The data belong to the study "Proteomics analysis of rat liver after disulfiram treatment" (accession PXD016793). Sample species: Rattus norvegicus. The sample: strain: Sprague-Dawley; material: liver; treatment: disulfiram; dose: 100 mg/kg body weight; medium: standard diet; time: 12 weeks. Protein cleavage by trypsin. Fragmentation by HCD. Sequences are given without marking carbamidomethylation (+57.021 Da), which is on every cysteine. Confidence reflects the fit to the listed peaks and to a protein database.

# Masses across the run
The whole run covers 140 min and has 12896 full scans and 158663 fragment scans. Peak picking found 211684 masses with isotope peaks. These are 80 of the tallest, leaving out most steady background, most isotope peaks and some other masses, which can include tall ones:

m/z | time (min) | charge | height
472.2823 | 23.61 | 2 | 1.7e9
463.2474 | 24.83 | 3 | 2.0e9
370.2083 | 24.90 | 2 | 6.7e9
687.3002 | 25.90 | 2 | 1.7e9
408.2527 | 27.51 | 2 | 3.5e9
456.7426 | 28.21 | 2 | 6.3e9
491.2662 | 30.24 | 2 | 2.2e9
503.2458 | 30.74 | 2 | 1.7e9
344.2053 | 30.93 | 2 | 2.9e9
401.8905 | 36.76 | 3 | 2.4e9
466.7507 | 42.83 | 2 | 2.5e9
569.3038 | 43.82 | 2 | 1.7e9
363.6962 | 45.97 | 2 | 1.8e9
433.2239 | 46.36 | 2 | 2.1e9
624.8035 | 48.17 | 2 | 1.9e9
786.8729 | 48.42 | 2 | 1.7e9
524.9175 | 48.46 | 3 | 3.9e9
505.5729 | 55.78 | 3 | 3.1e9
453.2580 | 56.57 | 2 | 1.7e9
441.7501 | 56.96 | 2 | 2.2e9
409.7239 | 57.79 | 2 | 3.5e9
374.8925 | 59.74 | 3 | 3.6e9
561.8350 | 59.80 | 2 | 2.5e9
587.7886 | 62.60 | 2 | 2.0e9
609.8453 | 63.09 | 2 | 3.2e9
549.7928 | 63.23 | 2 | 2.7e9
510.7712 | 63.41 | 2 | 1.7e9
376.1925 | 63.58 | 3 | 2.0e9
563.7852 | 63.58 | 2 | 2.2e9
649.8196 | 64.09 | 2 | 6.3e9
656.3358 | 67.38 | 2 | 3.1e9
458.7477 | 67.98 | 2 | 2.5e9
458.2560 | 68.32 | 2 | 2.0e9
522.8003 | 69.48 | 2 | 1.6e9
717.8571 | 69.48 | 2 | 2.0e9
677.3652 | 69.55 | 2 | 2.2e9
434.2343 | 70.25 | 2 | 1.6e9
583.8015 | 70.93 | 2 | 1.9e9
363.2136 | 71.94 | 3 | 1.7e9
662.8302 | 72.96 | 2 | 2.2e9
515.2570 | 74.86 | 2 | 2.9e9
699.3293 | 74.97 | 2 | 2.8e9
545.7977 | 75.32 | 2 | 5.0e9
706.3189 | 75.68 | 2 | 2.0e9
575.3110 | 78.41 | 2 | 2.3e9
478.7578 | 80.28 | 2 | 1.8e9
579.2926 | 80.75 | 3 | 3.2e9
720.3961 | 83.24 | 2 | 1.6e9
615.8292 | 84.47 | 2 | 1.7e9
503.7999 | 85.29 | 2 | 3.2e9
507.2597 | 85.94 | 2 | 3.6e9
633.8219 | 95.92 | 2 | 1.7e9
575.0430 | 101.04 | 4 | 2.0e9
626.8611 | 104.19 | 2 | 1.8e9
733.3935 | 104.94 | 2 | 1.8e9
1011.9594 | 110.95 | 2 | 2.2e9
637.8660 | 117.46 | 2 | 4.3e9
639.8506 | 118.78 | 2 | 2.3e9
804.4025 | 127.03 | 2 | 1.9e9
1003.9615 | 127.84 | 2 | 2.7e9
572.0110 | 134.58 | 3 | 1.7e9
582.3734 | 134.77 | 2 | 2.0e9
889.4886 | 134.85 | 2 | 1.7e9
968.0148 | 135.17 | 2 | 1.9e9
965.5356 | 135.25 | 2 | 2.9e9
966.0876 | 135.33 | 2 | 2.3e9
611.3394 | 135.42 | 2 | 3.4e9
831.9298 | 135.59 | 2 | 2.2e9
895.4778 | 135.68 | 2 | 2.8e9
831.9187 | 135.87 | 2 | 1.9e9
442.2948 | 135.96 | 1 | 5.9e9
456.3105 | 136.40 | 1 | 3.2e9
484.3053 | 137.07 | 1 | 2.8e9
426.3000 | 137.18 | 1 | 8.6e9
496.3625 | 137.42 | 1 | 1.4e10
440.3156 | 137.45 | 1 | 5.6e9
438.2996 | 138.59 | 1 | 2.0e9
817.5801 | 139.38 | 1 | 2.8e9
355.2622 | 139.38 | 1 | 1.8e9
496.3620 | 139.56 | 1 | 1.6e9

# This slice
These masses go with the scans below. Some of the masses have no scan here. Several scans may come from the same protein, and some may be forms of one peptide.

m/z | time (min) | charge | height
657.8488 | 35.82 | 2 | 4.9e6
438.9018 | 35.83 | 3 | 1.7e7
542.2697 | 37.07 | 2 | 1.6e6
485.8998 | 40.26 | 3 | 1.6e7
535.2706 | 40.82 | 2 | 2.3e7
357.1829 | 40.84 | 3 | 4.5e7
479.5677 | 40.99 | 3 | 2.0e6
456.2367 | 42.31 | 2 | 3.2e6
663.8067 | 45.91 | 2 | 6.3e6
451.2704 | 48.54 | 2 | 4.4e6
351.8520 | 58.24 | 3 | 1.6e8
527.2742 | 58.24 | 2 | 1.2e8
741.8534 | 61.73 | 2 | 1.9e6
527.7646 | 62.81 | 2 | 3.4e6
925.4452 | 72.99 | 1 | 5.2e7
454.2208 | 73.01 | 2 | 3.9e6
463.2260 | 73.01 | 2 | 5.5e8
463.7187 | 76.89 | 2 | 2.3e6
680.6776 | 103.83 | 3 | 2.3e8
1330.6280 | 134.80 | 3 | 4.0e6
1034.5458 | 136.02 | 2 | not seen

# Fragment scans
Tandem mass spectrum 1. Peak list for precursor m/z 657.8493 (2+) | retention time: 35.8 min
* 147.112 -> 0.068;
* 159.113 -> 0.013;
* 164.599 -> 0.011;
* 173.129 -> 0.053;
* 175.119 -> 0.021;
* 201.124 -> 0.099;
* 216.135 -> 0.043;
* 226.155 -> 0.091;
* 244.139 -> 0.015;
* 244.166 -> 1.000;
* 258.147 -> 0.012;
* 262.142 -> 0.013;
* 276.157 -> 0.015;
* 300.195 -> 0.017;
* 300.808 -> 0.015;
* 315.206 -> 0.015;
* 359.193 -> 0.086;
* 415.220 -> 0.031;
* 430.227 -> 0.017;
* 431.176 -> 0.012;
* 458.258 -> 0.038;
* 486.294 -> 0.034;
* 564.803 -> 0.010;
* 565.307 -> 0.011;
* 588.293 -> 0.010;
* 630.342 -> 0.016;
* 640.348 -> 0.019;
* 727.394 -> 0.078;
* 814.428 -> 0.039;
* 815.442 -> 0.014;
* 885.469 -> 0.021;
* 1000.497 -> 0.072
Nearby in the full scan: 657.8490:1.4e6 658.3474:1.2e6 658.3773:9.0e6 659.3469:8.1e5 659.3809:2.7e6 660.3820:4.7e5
Proposed peptides:
  VSKDASPGSPLEK | 0.99
Source protein: Hydroxymethylglutaryl-CoA synthase, mitochondrial (Hmgcs2, P22791)
Peak labels:
  147.112 y1
  276.157 y2
  486.294 y4
  630.342 y6
  727.394 y7
  814.428 y8
  885.469 y9
  1000.497 y10
  564.803 y11++
  315.206 b3
  430.227 b4
  588.293 b6
  258.147 y2-H2O
  159.113 a2
  565.307 y11++ M+1

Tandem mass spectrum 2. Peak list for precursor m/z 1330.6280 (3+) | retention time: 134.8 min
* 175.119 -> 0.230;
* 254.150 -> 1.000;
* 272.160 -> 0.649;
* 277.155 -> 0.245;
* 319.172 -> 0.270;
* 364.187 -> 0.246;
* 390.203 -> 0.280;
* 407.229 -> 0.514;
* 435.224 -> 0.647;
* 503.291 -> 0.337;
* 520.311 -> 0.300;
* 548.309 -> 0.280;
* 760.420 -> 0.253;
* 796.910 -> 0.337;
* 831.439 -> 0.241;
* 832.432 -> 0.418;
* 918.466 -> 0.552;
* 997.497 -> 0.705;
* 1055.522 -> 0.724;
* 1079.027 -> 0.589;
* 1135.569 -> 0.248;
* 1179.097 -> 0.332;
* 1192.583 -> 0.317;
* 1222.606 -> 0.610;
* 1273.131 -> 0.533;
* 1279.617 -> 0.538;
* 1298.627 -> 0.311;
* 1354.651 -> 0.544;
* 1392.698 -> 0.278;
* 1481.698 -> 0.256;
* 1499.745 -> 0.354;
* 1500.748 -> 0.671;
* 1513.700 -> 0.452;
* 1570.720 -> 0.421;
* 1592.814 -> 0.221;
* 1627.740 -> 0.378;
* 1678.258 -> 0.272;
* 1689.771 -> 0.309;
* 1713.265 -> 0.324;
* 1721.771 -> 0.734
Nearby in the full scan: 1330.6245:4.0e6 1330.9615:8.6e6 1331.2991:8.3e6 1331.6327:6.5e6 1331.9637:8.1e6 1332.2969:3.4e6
Proposed peptides:
  ASLYLSTNNGNM[+15.9949]YTSSLYGCLASLLSHHSAQELAGSR | 0.99
Source protein: Hydroxymethylglutaryl-CoA synthase, mitochondrial (Hmgcs2, P22791)
Peak labels:
  175.119 y1
  319.172 y3
  390.203 y4
  503.291 y5
  831.439 y8
  918.466 y9
  1055.522 y10
  1192.583 y11
  1279.617 y12
  1392.698 y13
  1592.814 y15
  796.910 y15++
  832.432 y16++
  997.497 y19++
  1079.027 y20++
  1135.569 y21++
  1179.097 y22++
  1222.606 y23++
  1273.131 y24++
  1354.651 y25++
  1513.700 y28++
  1570.720 y29++
  1627.740 y30++
  1678.258 y31++
  1721.771 y32++
  272.160 b3
  435.224 b4
  548.309 b5
  1713.265 y32-NH3++
  254.150 b3-H2O
  407.229 a4
  520.311 a5
  277.155 LY internal
  364.187 SLY internal

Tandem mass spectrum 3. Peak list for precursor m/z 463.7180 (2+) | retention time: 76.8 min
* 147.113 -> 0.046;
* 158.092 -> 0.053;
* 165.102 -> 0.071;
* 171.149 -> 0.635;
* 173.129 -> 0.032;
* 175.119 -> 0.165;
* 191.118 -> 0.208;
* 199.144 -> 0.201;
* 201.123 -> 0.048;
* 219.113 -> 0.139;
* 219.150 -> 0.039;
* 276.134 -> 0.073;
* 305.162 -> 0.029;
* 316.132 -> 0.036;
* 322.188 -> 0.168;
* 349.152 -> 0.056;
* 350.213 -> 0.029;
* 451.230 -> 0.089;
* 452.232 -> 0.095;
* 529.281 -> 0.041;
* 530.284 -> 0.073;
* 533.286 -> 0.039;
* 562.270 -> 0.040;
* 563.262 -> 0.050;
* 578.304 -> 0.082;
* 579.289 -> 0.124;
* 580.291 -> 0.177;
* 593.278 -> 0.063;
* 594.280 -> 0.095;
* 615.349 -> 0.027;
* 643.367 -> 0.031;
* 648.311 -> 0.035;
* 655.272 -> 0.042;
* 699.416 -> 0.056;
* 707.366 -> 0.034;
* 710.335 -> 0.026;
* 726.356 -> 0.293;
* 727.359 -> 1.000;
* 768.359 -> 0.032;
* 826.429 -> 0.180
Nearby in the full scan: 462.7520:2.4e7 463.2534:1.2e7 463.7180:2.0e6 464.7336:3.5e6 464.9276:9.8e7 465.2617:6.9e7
Proposed peptides:
  ASLDMFN[+0.9840]K | 0.60
Source protein: Hydroxymethylglutaryl-CoA synthase, mitochondrial (Hmgcs2, P22791), if the peptide is right
Peak labels:
  147.113 y1
  655.272 y5
  768.359 y6

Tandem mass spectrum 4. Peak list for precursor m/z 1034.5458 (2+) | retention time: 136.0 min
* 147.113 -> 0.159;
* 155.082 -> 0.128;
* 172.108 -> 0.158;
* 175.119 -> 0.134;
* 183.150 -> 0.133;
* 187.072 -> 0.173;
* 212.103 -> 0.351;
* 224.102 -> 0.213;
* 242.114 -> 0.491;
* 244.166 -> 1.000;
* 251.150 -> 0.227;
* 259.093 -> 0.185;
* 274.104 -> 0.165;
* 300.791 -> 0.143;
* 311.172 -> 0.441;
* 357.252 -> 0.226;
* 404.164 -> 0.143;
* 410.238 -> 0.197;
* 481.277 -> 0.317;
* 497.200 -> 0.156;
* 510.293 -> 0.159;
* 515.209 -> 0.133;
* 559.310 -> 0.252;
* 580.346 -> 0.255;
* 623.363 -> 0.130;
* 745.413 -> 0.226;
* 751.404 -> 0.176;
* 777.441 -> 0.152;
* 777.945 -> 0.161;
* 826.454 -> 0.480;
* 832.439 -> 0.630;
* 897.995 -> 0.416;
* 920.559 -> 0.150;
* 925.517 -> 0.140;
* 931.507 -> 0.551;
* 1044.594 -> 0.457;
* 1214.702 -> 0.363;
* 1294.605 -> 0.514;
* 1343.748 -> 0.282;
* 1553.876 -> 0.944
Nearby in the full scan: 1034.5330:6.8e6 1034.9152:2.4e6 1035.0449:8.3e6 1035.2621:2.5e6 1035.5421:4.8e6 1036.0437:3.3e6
Proposed peptides:
  DASPGSPLEK[+42.0106]LVSSVSDLPK | 0.90
Source protein: Hydroxymethylglutaryl-CoA synthase, mitochondrial (Hmgcs2, P22791)
Peak labels:
  147.113 y1
  244.166 y2
  357.252 y3
  559.310 y5
  745.413 y7
  832.439 y8
  931.507 y9
  1044.594 y10
  1214.702 y11
  1343.748 y12
  1553.876 y14
  777.441 y14++
  897.995 y17++
  187.072 b2
  274.104 b3
  515.209 b6
  497.200 b6-H2O
  155.082 PG internal
  224.102 SPG-H2O internal
  242.114 SPG internal
  510.293 PLEK[+42.0106] internal
  777.945 y14++ M+1

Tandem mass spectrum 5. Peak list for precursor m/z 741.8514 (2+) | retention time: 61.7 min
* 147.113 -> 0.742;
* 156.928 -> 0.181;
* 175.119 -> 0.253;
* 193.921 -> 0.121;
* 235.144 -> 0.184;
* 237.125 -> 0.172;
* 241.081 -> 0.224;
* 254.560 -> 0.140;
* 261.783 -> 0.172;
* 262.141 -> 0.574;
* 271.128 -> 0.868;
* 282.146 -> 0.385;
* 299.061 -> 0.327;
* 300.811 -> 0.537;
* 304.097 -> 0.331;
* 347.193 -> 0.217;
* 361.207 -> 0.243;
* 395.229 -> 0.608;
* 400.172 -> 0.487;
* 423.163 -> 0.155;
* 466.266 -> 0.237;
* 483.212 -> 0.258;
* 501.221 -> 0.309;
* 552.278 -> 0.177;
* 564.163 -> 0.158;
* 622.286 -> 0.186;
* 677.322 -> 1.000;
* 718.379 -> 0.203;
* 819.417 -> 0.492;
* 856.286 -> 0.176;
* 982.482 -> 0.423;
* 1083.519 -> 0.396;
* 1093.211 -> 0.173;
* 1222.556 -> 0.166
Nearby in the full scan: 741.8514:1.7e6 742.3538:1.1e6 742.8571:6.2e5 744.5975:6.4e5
Proposed peptides:
  [+27.9949]-LEETYTNKDVDK | 0.90
Source protein: Hydroxymethylglutaryl-CoA synthase, mitochondrial (Hmgcs2, P22791)
Peak labels:
  147.113 y1
  262.141 y2
  361.207 y3
  718.379 y6
  819.417 y7
  982.482 y8
  1083.519 y9
  271.128 b2
  400.172 b3
  501.221 b4
  483.212 b4-H2O

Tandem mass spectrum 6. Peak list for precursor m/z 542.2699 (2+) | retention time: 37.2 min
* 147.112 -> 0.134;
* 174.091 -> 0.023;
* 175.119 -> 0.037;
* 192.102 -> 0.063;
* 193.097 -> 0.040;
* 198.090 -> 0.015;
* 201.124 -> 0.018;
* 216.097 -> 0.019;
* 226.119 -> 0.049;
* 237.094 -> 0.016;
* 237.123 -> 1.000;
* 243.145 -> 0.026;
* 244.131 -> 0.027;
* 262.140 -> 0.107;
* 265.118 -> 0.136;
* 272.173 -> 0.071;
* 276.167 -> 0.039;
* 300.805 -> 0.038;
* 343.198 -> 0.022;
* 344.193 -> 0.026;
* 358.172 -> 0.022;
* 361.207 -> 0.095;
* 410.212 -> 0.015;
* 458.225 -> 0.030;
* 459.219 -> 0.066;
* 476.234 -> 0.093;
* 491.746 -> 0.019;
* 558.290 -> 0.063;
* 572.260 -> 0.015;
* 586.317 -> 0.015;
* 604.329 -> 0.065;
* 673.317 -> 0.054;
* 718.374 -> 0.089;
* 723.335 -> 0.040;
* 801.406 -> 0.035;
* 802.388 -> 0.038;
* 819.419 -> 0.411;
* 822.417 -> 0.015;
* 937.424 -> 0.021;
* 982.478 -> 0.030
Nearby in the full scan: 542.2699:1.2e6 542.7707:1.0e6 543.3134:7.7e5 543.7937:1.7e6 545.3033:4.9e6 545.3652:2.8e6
Relative to scan 5, the neutral mass is about 399.16 Da lighter. The peaks in common include that scan's y1, y2, y3, y6, y7 and y8.
Proposed peptides:
  TYTNKDVDK | 0.99
Source protein: Hydroxymethylglutaryl-CoA synthase, mitochondrial (Hmgcs2, P22791)
Peak labels:
  147.112 y1
  262.140 y2
  361.207 y3
  476.234 y4
  604.329 y5
  718.374 y6
  819.419 y7
  410.212 y7++
  982.478 y8
  491.746 y8++
  265.118 b2
  723.335 b6
  937.424 b8
  244.131 y2-H2O
  343.198 y3-H2O
  458.225 y4-H2O
  586.317 y5-H2O
  801.406 y7-H2O
  802.388 y7-NH3
  237.123 a2
  216.097 TN internal
  243.145 NK internal
  344.193 TNK internal
  358.172 NKD internal
  459.219 TNKD internal

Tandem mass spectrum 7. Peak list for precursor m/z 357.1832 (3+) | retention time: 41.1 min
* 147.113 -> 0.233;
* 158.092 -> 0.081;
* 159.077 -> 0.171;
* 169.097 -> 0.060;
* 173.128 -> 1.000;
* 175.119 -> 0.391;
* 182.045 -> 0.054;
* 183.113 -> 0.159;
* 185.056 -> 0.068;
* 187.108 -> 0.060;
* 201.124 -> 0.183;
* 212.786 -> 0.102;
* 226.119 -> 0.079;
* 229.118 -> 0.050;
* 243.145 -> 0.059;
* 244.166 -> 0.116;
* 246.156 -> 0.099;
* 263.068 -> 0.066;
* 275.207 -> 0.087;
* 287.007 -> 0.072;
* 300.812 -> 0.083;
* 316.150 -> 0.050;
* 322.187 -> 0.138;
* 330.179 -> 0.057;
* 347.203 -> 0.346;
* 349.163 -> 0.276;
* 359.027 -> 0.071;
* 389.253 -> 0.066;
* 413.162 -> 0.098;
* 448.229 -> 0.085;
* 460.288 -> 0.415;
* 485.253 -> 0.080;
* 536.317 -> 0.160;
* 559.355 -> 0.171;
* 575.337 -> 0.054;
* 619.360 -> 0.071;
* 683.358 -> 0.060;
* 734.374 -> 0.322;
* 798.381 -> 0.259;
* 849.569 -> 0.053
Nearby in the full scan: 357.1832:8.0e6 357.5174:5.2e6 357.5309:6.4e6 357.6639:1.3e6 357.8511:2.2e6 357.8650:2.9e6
Proposed peptides:
  ASLDM[+15.9949]FNKK | 0.99
Source protein: Hydroxymethylglutaryl-CoA synthase, mitochondrial (Hmgcs2, P22791)
Peak labels:
  147.113 y1
  275.207 y2
  389.253 y3
  536.317 y4
  683.358 y5
  798.381 y6
  159.077 b2
  619.360 y5-CH4SO
  244.166 a3

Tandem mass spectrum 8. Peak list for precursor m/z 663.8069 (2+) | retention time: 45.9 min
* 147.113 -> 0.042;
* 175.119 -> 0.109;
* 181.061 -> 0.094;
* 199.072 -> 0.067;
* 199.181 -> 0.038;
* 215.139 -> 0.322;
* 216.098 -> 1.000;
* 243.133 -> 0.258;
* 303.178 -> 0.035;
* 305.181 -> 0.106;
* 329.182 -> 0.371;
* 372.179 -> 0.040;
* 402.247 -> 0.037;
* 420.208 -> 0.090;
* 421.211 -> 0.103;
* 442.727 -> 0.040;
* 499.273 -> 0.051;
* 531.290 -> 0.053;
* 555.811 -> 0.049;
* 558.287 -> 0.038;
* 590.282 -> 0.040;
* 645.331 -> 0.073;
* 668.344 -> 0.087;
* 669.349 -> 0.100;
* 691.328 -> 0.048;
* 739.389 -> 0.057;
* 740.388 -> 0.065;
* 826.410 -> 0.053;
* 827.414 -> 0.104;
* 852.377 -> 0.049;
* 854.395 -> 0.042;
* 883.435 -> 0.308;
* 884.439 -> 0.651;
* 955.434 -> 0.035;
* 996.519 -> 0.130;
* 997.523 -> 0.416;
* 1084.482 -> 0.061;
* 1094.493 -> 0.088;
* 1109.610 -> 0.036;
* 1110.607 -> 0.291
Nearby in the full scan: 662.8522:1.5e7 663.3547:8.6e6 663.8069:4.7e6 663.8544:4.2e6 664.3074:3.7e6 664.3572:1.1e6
Proposed peptides:
  LEETYTNKDVD | 0.95
Source protein: Hydroxymethylglutaryl-CoA synthase, mitochondrial (Hmgcs2, P22791)
Peak labels:
  590.282 y5
  691.328 y6
  854.395 y7
  955.434 y8
  1084.482 y9
  243.133 b2
  372.179 b3
  1094.493 b9
  215.139 a2

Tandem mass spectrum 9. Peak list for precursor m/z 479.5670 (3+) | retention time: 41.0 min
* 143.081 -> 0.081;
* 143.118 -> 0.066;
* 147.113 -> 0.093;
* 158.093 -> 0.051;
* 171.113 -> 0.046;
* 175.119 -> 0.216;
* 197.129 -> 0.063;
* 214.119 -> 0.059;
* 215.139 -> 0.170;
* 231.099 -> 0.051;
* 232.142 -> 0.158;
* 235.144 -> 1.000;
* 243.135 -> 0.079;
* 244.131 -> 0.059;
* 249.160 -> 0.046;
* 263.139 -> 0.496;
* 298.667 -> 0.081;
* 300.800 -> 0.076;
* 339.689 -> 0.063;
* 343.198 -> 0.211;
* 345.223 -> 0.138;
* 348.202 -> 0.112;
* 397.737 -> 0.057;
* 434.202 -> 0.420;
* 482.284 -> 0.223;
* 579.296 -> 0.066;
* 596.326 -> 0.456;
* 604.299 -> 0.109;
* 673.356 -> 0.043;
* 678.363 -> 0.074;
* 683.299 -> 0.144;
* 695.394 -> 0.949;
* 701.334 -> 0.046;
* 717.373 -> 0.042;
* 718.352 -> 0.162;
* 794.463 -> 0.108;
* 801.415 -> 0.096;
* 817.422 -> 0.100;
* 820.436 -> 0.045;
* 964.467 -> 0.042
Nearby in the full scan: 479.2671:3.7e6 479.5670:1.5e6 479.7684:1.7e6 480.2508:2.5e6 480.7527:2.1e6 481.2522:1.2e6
Proposed peptides:
  LEETYTNKDVD[-18.0106]K | 0.35
Source protein: Hydroxymethylglutaryl-CoA synthase, mitochondrial (Hmgcs2, P22791), if the peptide is right
Peak labels:
  147.113 y1
  244.131 y2
  343.198 y3
  801.415 y7
  964.467 y8
  243.135 b2
  215.139 a2

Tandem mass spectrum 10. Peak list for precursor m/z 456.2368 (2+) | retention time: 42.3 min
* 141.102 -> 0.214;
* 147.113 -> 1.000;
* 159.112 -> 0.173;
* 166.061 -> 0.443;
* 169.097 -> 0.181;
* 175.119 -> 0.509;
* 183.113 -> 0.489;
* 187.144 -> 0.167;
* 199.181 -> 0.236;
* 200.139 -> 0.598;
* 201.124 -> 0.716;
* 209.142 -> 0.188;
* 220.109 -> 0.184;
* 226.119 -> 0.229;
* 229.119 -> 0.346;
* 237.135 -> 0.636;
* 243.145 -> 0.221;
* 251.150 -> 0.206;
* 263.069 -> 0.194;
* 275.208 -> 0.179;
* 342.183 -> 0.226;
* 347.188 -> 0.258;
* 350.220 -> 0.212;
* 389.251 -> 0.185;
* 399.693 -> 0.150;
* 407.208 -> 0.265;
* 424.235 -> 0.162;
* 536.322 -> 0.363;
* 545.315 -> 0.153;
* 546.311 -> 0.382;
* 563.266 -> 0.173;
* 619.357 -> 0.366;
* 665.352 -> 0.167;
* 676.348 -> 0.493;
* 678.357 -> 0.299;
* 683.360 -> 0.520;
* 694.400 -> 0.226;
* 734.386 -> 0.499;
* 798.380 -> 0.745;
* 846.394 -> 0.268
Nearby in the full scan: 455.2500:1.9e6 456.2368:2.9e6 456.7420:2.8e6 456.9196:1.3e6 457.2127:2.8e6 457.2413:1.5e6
Against scan 7, this peptide measures about 158.07 Da lighter. The peaks in common include that scan's y1, y2, y3, y4, y5 and y6.
Proposed peptides:
  LDM[+15.9949]FNKK | 0.99
Source protein: Hydroxymethylglutaryl-CoA synthase, mitochondrial (Hmgcs2, P22791)
Peak labels:
  147.113 y1
  275.208 y2
  389.251 y3
  536.322 y4
  683.360 y5
  342.183 y5++
  798.380 y6
  399.693 y6++
  229.119 b2
  619.357 y5-CH4SO
  734.386 y6-CH4SO
  201.124 a2
  424.235 prec-CH4SO++

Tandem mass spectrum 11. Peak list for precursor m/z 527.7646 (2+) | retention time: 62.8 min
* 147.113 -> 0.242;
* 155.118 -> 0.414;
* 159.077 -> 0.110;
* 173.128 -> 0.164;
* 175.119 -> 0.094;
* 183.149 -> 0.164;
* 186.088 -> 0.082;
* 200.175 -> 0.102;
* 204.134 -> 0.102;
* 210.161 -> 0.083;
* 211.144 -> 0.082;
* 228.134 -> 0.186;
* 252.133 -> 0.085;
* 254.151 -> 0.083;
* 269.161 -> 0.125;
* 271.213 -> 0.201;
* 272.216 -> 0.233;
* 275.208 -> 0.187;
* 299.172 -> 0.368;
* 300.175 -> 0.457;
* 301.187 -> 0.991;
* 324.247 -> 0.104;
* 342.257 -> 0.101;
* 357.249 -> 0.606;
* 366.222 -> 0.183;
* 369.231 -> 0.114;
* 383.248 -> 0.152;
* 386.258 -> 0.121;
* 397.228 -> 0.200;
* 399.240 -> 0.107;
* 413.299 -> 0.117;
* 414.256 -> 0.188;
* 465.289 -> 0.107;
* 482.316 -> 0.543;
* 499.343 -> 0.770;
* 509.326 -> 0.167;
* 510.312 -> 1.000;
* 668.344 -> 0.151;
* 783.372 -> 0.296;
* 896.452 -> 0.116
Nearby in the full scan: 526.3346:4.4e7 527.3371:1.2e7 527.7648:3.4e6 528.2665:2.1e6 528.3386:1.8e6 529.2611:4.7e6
Compared with scan 7, this peptide measures about 15.01 Da lighter. Recurring here: that scan's b2, y1 and y2. Shifted by that mass: scan 7's y5 to 668.344, y6 to 783.372.
Proposed peptides:
  ASLDMFN[+0.9840]KK | 0.80
Source protein: Hydroxymethylglutaryl-CoA synthase, mitochondrial (Hmgcs2, P22791), if the peptide is right
Peak labels:
  147.113 y1
  275.208 y2
  668.344 y5
  783.372 y6
  896.452 y7
  159.077 b2
  254.151 b3-H2O

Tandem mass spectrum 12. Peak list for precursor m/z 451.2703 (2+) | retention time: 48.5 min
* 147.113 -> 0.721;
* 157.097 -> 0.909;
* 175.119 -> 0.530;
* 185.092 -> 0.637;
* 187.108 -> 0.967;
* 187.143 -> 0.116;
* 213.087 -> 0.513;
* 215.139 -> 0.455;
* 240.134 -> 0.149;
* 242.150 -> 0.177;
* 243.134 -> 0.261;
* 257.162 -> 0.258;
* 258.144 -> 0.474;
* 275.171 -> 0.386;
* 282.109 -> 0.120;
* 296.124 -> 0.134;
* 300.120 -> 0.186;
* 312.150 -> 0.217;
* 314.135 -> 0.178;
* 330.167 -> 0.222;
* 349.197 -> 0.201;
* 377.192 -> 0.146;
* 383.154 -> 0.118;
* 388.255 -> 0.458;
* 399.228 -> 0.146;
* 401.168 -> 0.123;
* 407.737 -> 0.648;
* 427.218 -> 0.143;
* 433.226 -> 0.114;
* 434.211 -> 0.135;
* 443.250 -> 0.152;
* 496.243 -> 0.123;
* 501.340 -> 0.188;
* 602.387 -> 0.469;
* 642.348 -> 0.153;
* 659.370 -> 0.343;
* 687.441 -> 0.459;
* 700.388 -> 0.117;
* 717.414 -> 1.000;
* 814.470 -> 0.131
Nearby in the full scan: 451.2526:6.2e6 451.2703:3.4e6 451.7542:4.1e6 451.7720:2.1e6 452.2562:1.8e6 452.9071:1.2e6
Proposed peptides:
  DVDKALLK | 0.65
Source protein: Hydroxymethylglutaryl-CoA synthase, mitochondrial (Hmgcs2, P22791), if the peptide is right
Peak labels:
  147.113 y1
  687.441 y6
  642.348 b6
  187.108 a2

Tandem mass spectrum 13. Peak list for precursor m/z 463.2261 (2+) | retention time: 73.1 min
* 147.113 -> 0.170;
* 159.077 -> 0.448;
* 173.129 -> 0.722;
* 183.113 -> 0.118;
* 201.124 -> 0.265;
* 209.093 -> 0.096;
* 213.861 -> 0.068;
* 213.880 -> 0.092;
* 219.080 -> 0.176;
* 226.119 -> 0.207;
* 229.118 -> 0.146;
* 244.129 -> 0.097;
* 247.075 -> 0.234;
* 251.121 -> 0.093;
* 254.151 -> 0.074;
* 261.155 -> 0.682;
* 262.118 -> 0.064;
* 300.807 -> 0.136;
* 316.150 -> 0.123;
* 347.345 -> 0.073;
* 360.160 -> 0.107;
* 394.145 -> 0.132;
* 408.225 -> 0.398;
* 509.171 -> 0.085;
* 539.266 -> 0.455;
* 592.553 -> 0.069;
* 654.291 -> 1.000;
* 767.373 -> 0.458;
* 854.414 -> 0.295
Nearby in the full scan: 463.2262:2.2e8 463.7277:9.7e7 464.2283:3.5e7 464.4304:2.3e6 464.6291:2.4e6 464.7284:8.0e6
Against scan 7, the neutral mass is about 144.09 Da lighter. Shared peaks include that scan's b2 and y1. Moved by the same mass: that scan's y5 to 539.266 (y4 here), y6 to 654.291 (y5 here).
Proposed peptides:
  ASLDMFNK | 0.99
Source protein: Hydroxymethylglutaryl-CoA synthase, mitochondrial (Hmgcs2, P22791)
Peak labels:
  147.113 y1
  261.155 y2
  408.225 y3
  539.266 y4
  654.291 y5
  767.373 y6
  854.414 y7
  159.077 b2
  244.129 y2-NH3
  254.151 b3-H2O
  173.129 SL-CO internal
  183.113 SL-H2O internal
  201.124 SL internal
  219.080 DM-CO internal
  229.118 LD internal
  247.075 DM internal
  262.118 FN internal
  316.150 SLD internal
  360.160 LDM internal
  394.145 DMF internal

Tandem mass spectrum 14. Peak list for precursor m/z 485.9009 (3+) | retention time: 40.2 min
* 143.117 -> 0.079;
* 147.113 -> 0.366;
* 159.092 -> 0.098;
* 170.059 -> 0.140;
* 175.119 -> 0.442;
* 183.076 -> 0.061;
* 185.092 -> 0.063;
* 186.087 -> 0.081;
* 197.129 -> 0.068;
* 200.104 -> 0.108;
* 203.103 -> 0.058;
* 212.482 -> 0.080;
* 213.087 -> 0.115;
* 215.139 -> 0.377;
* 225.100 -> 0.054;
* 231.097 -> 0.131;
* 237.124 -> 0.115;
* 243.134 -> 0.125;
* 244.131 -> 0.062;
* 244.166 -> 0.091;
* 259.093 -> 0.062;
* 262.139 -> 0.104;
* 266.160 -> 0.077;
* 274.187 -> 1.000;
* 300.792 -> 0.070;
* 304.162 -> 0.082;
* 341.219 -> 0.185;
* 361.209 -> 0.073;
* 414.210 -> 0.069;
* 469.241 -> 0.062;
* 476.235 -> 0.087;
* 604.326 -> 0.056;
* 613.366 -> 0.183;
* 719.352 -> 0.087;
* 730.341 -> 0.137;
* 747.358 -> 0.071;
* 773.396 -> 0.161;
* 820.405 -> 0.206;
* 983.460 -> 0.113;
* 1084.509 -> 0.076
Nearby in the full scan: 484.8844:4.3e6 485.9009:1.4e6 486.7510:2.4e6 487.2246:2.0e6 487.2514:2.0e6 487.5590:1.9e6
Compared with scan 5, the neutral mass is about 27.01 Da lighter. Recurring here: that scan's y1, y2 and y3.
Proposed peptides:
  LEETYTN[+0.9840]KDVDK | 0.99
Source protein: Hydroxymethylglutaryl-CoA synthase, mitochondrial (Hmgcs2, P22791)
Peak labels:
  147.113 y1
  262.139 y2
  361.209 y3
  476.235 y4
  604.326 y5
  719.352 y6
  820.405 y7
  983.460 y8
  1084.509 y9
  243.134 b2
  244.131 y2-H2O
  215.139 a2

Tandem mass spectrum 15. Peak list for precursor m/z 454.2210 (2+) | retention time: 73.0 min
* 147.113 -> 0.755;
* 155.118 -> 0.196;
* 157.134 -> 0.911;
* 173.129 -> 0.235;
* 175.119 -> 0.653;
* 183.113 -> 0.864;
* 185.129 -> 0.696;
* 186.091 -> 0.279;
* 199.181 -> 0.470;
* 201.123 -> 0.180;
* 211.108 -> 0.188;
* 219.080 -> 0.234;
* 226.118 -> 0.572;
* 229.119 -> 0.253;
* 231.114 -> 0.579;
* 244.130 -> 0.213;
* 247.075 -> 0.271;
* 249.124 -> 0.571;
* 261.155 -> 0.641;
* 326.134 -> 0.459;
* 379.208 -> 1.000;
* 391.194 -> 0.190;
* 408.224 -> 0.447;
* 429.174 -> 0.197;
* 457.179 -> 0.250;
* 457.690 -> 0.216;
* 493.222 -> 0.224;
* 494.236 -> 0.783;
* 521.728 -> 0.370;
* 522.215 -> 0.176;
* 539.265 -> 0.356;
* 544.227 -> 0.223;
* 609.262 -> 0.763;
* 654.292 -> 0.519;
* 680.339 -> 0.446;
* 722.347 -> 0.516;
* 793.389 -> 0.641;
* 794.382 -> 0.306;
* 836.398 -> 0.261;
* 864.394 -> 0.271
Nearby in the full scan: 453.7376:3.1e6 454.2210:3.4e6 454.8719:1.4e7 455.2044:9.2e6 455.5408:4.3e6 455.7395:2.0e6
Against scan 13, the neutral mass is about 18.01 Da lighter. The peaks in common include scan 13's y1, y2, y3, y4 and y5. Shifted by that mass: that scan's y7 to 836.398.
Proposed peptides:
  AS[-18.0106]LDMFNK | 0.80
Source protein: Hydroxymethylglutaryl-CoA synthase, mitochondrial (Hmgcs2, P22791), if the peptide is right
Peak labels:
  147.113 y1
  261.155 y2
  408.224 y3
  539.265 y4
  654.292 y5
  836.398 y7
  244.130 y2-NH3
  391.194 y3-NH3

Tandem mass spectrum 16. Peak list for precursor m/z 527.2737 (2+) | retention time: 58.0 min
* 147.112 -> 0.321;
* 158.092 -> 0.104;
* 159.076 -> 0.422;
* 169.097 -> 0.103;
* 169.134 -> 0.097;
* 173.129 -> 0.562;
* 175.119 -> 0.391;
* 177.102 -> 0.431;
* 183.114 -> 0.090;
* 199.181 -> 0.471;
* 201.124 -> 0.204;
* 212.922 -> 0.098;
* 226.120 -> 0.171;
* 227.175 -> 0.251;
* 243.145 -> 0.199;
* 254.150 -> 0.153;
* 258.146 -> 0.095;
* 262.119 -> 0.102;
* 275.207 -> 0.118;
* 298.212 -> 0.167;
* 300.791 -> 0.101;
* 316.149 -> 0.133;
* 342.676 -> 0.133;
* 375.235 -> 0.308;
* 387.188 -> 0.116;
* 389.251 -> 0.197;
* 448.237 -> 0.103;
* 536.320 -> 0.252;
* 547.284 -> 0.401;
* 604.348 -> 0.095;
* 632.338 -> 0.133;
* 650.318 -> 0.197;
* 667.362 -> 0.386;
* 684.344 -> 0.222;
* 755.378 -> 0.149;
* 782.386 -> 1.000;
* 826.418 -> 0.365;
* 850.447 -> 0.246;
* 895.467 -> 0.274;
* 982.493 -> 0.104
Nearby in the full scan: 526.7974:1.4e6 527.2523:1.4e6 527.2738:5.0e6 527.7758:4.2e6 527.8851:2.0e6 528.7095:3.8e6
Against scan 7, this peptide measures about 15.99 Da lighter. Shared peaks include that scan's b2, y1, y2, y3 and y4. Shifted by that mass: that scan's y5 to 667.362, y6 to 782.386.
Proposed peptides:
  ASLDMFNKK | 0.99
Source protein: Hydroxymethylglutaryl-CoA synthase, mitochondrial (Hmgcs2, P22791)
Peak labels:
  147.112 y1
  275.207 y2
  389.251 y3
  536.320 y4
  667.362 y5
  782.386 y6
  895.467 y7
  448.237 y7++
  982.493 y8
  159.076 b2
  387.188 b4
  254.150 b3-H2O
  316.149 SLD internal

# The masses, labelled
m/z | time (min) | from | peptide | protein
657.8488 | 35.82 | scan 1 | VSKDASPGSPLEK | Hmgcs2
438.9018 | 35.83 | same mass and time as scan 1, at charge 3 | VSKDASPGSPLEK | Hmgcs2
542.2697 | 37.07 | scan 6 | TYTNKDVDK | Hmgcs2
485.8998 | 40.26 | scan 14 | LEETYTN[+0.9840]KDVDK | Hmgcs2
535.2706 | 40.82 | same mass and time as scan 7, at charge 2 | ASLDM[+15.9949]FNKK | Hmgcs2
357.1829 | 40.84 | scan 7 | ASLDM[+15.9949]FNKK | Hmgcs2
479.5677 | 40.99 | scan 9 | LEETYTNKDVD[-18.0106]K (only a guess) | Hmgcs2, if the peptide is right
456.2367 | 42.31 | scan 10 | LDM[+15.9949]FNKK | Hmgcs2
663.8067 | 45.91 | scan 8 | LEETYTNKDVD | Hmgcs2
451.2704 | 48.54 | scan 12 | DVDKALLK (uncertain) | Hmgcs2, if the peptide is right
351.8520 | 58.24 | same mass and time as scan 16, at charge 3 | ASLDMFNKK | Hmgcs2
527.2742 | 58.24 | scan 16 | ASLDMFNKK | Hmgcs2
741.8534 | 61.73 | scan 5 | [+27.9949]-LEETYTNKDVDK | Hmgcs2
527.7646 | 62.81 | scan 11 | ASLDMFN[+0.9840]KK (uncertain) | Hmgcs2, if the peptide is right
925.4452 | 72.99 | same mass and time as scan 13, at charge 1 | ASLDMFNK | Hmgcs2
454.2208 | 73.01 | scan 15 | AS[-18.0106]LDMFNK (uncertain) | Hmgcs2, if the peptide is right
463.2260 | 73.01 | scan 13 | ASLDMFNK | Hmgcs2
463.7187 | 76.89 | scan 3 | ASLDMFN[+0.9840]K (uncertain) | Hmgcs2, if the peptide is right
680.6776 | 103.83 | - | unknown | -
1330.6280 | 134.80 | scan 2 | ASLYLSTNNGNM[+15.9949]YTSSLYGCLASLLSHHSAQELAGSR | Hmgcs2
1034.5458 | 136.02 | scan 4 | DASPGSPLEK[+42.0106]LVSSVSDLPK | Hmgcs2

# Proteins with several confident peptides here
- Scans 1, 2, 4, 5, 6, 7, 8, 10, 13, 14 and 16: 9 peptides of Hydroxymethylglutaryl-CoA synthase, mitochondrial (Hmgcs2, P22791). These scans cover residues 343-354, 359-367, 370-406 and 425-447 of its 508 residues. Scans 3, 9, 11, 12 and 15 may belong here too.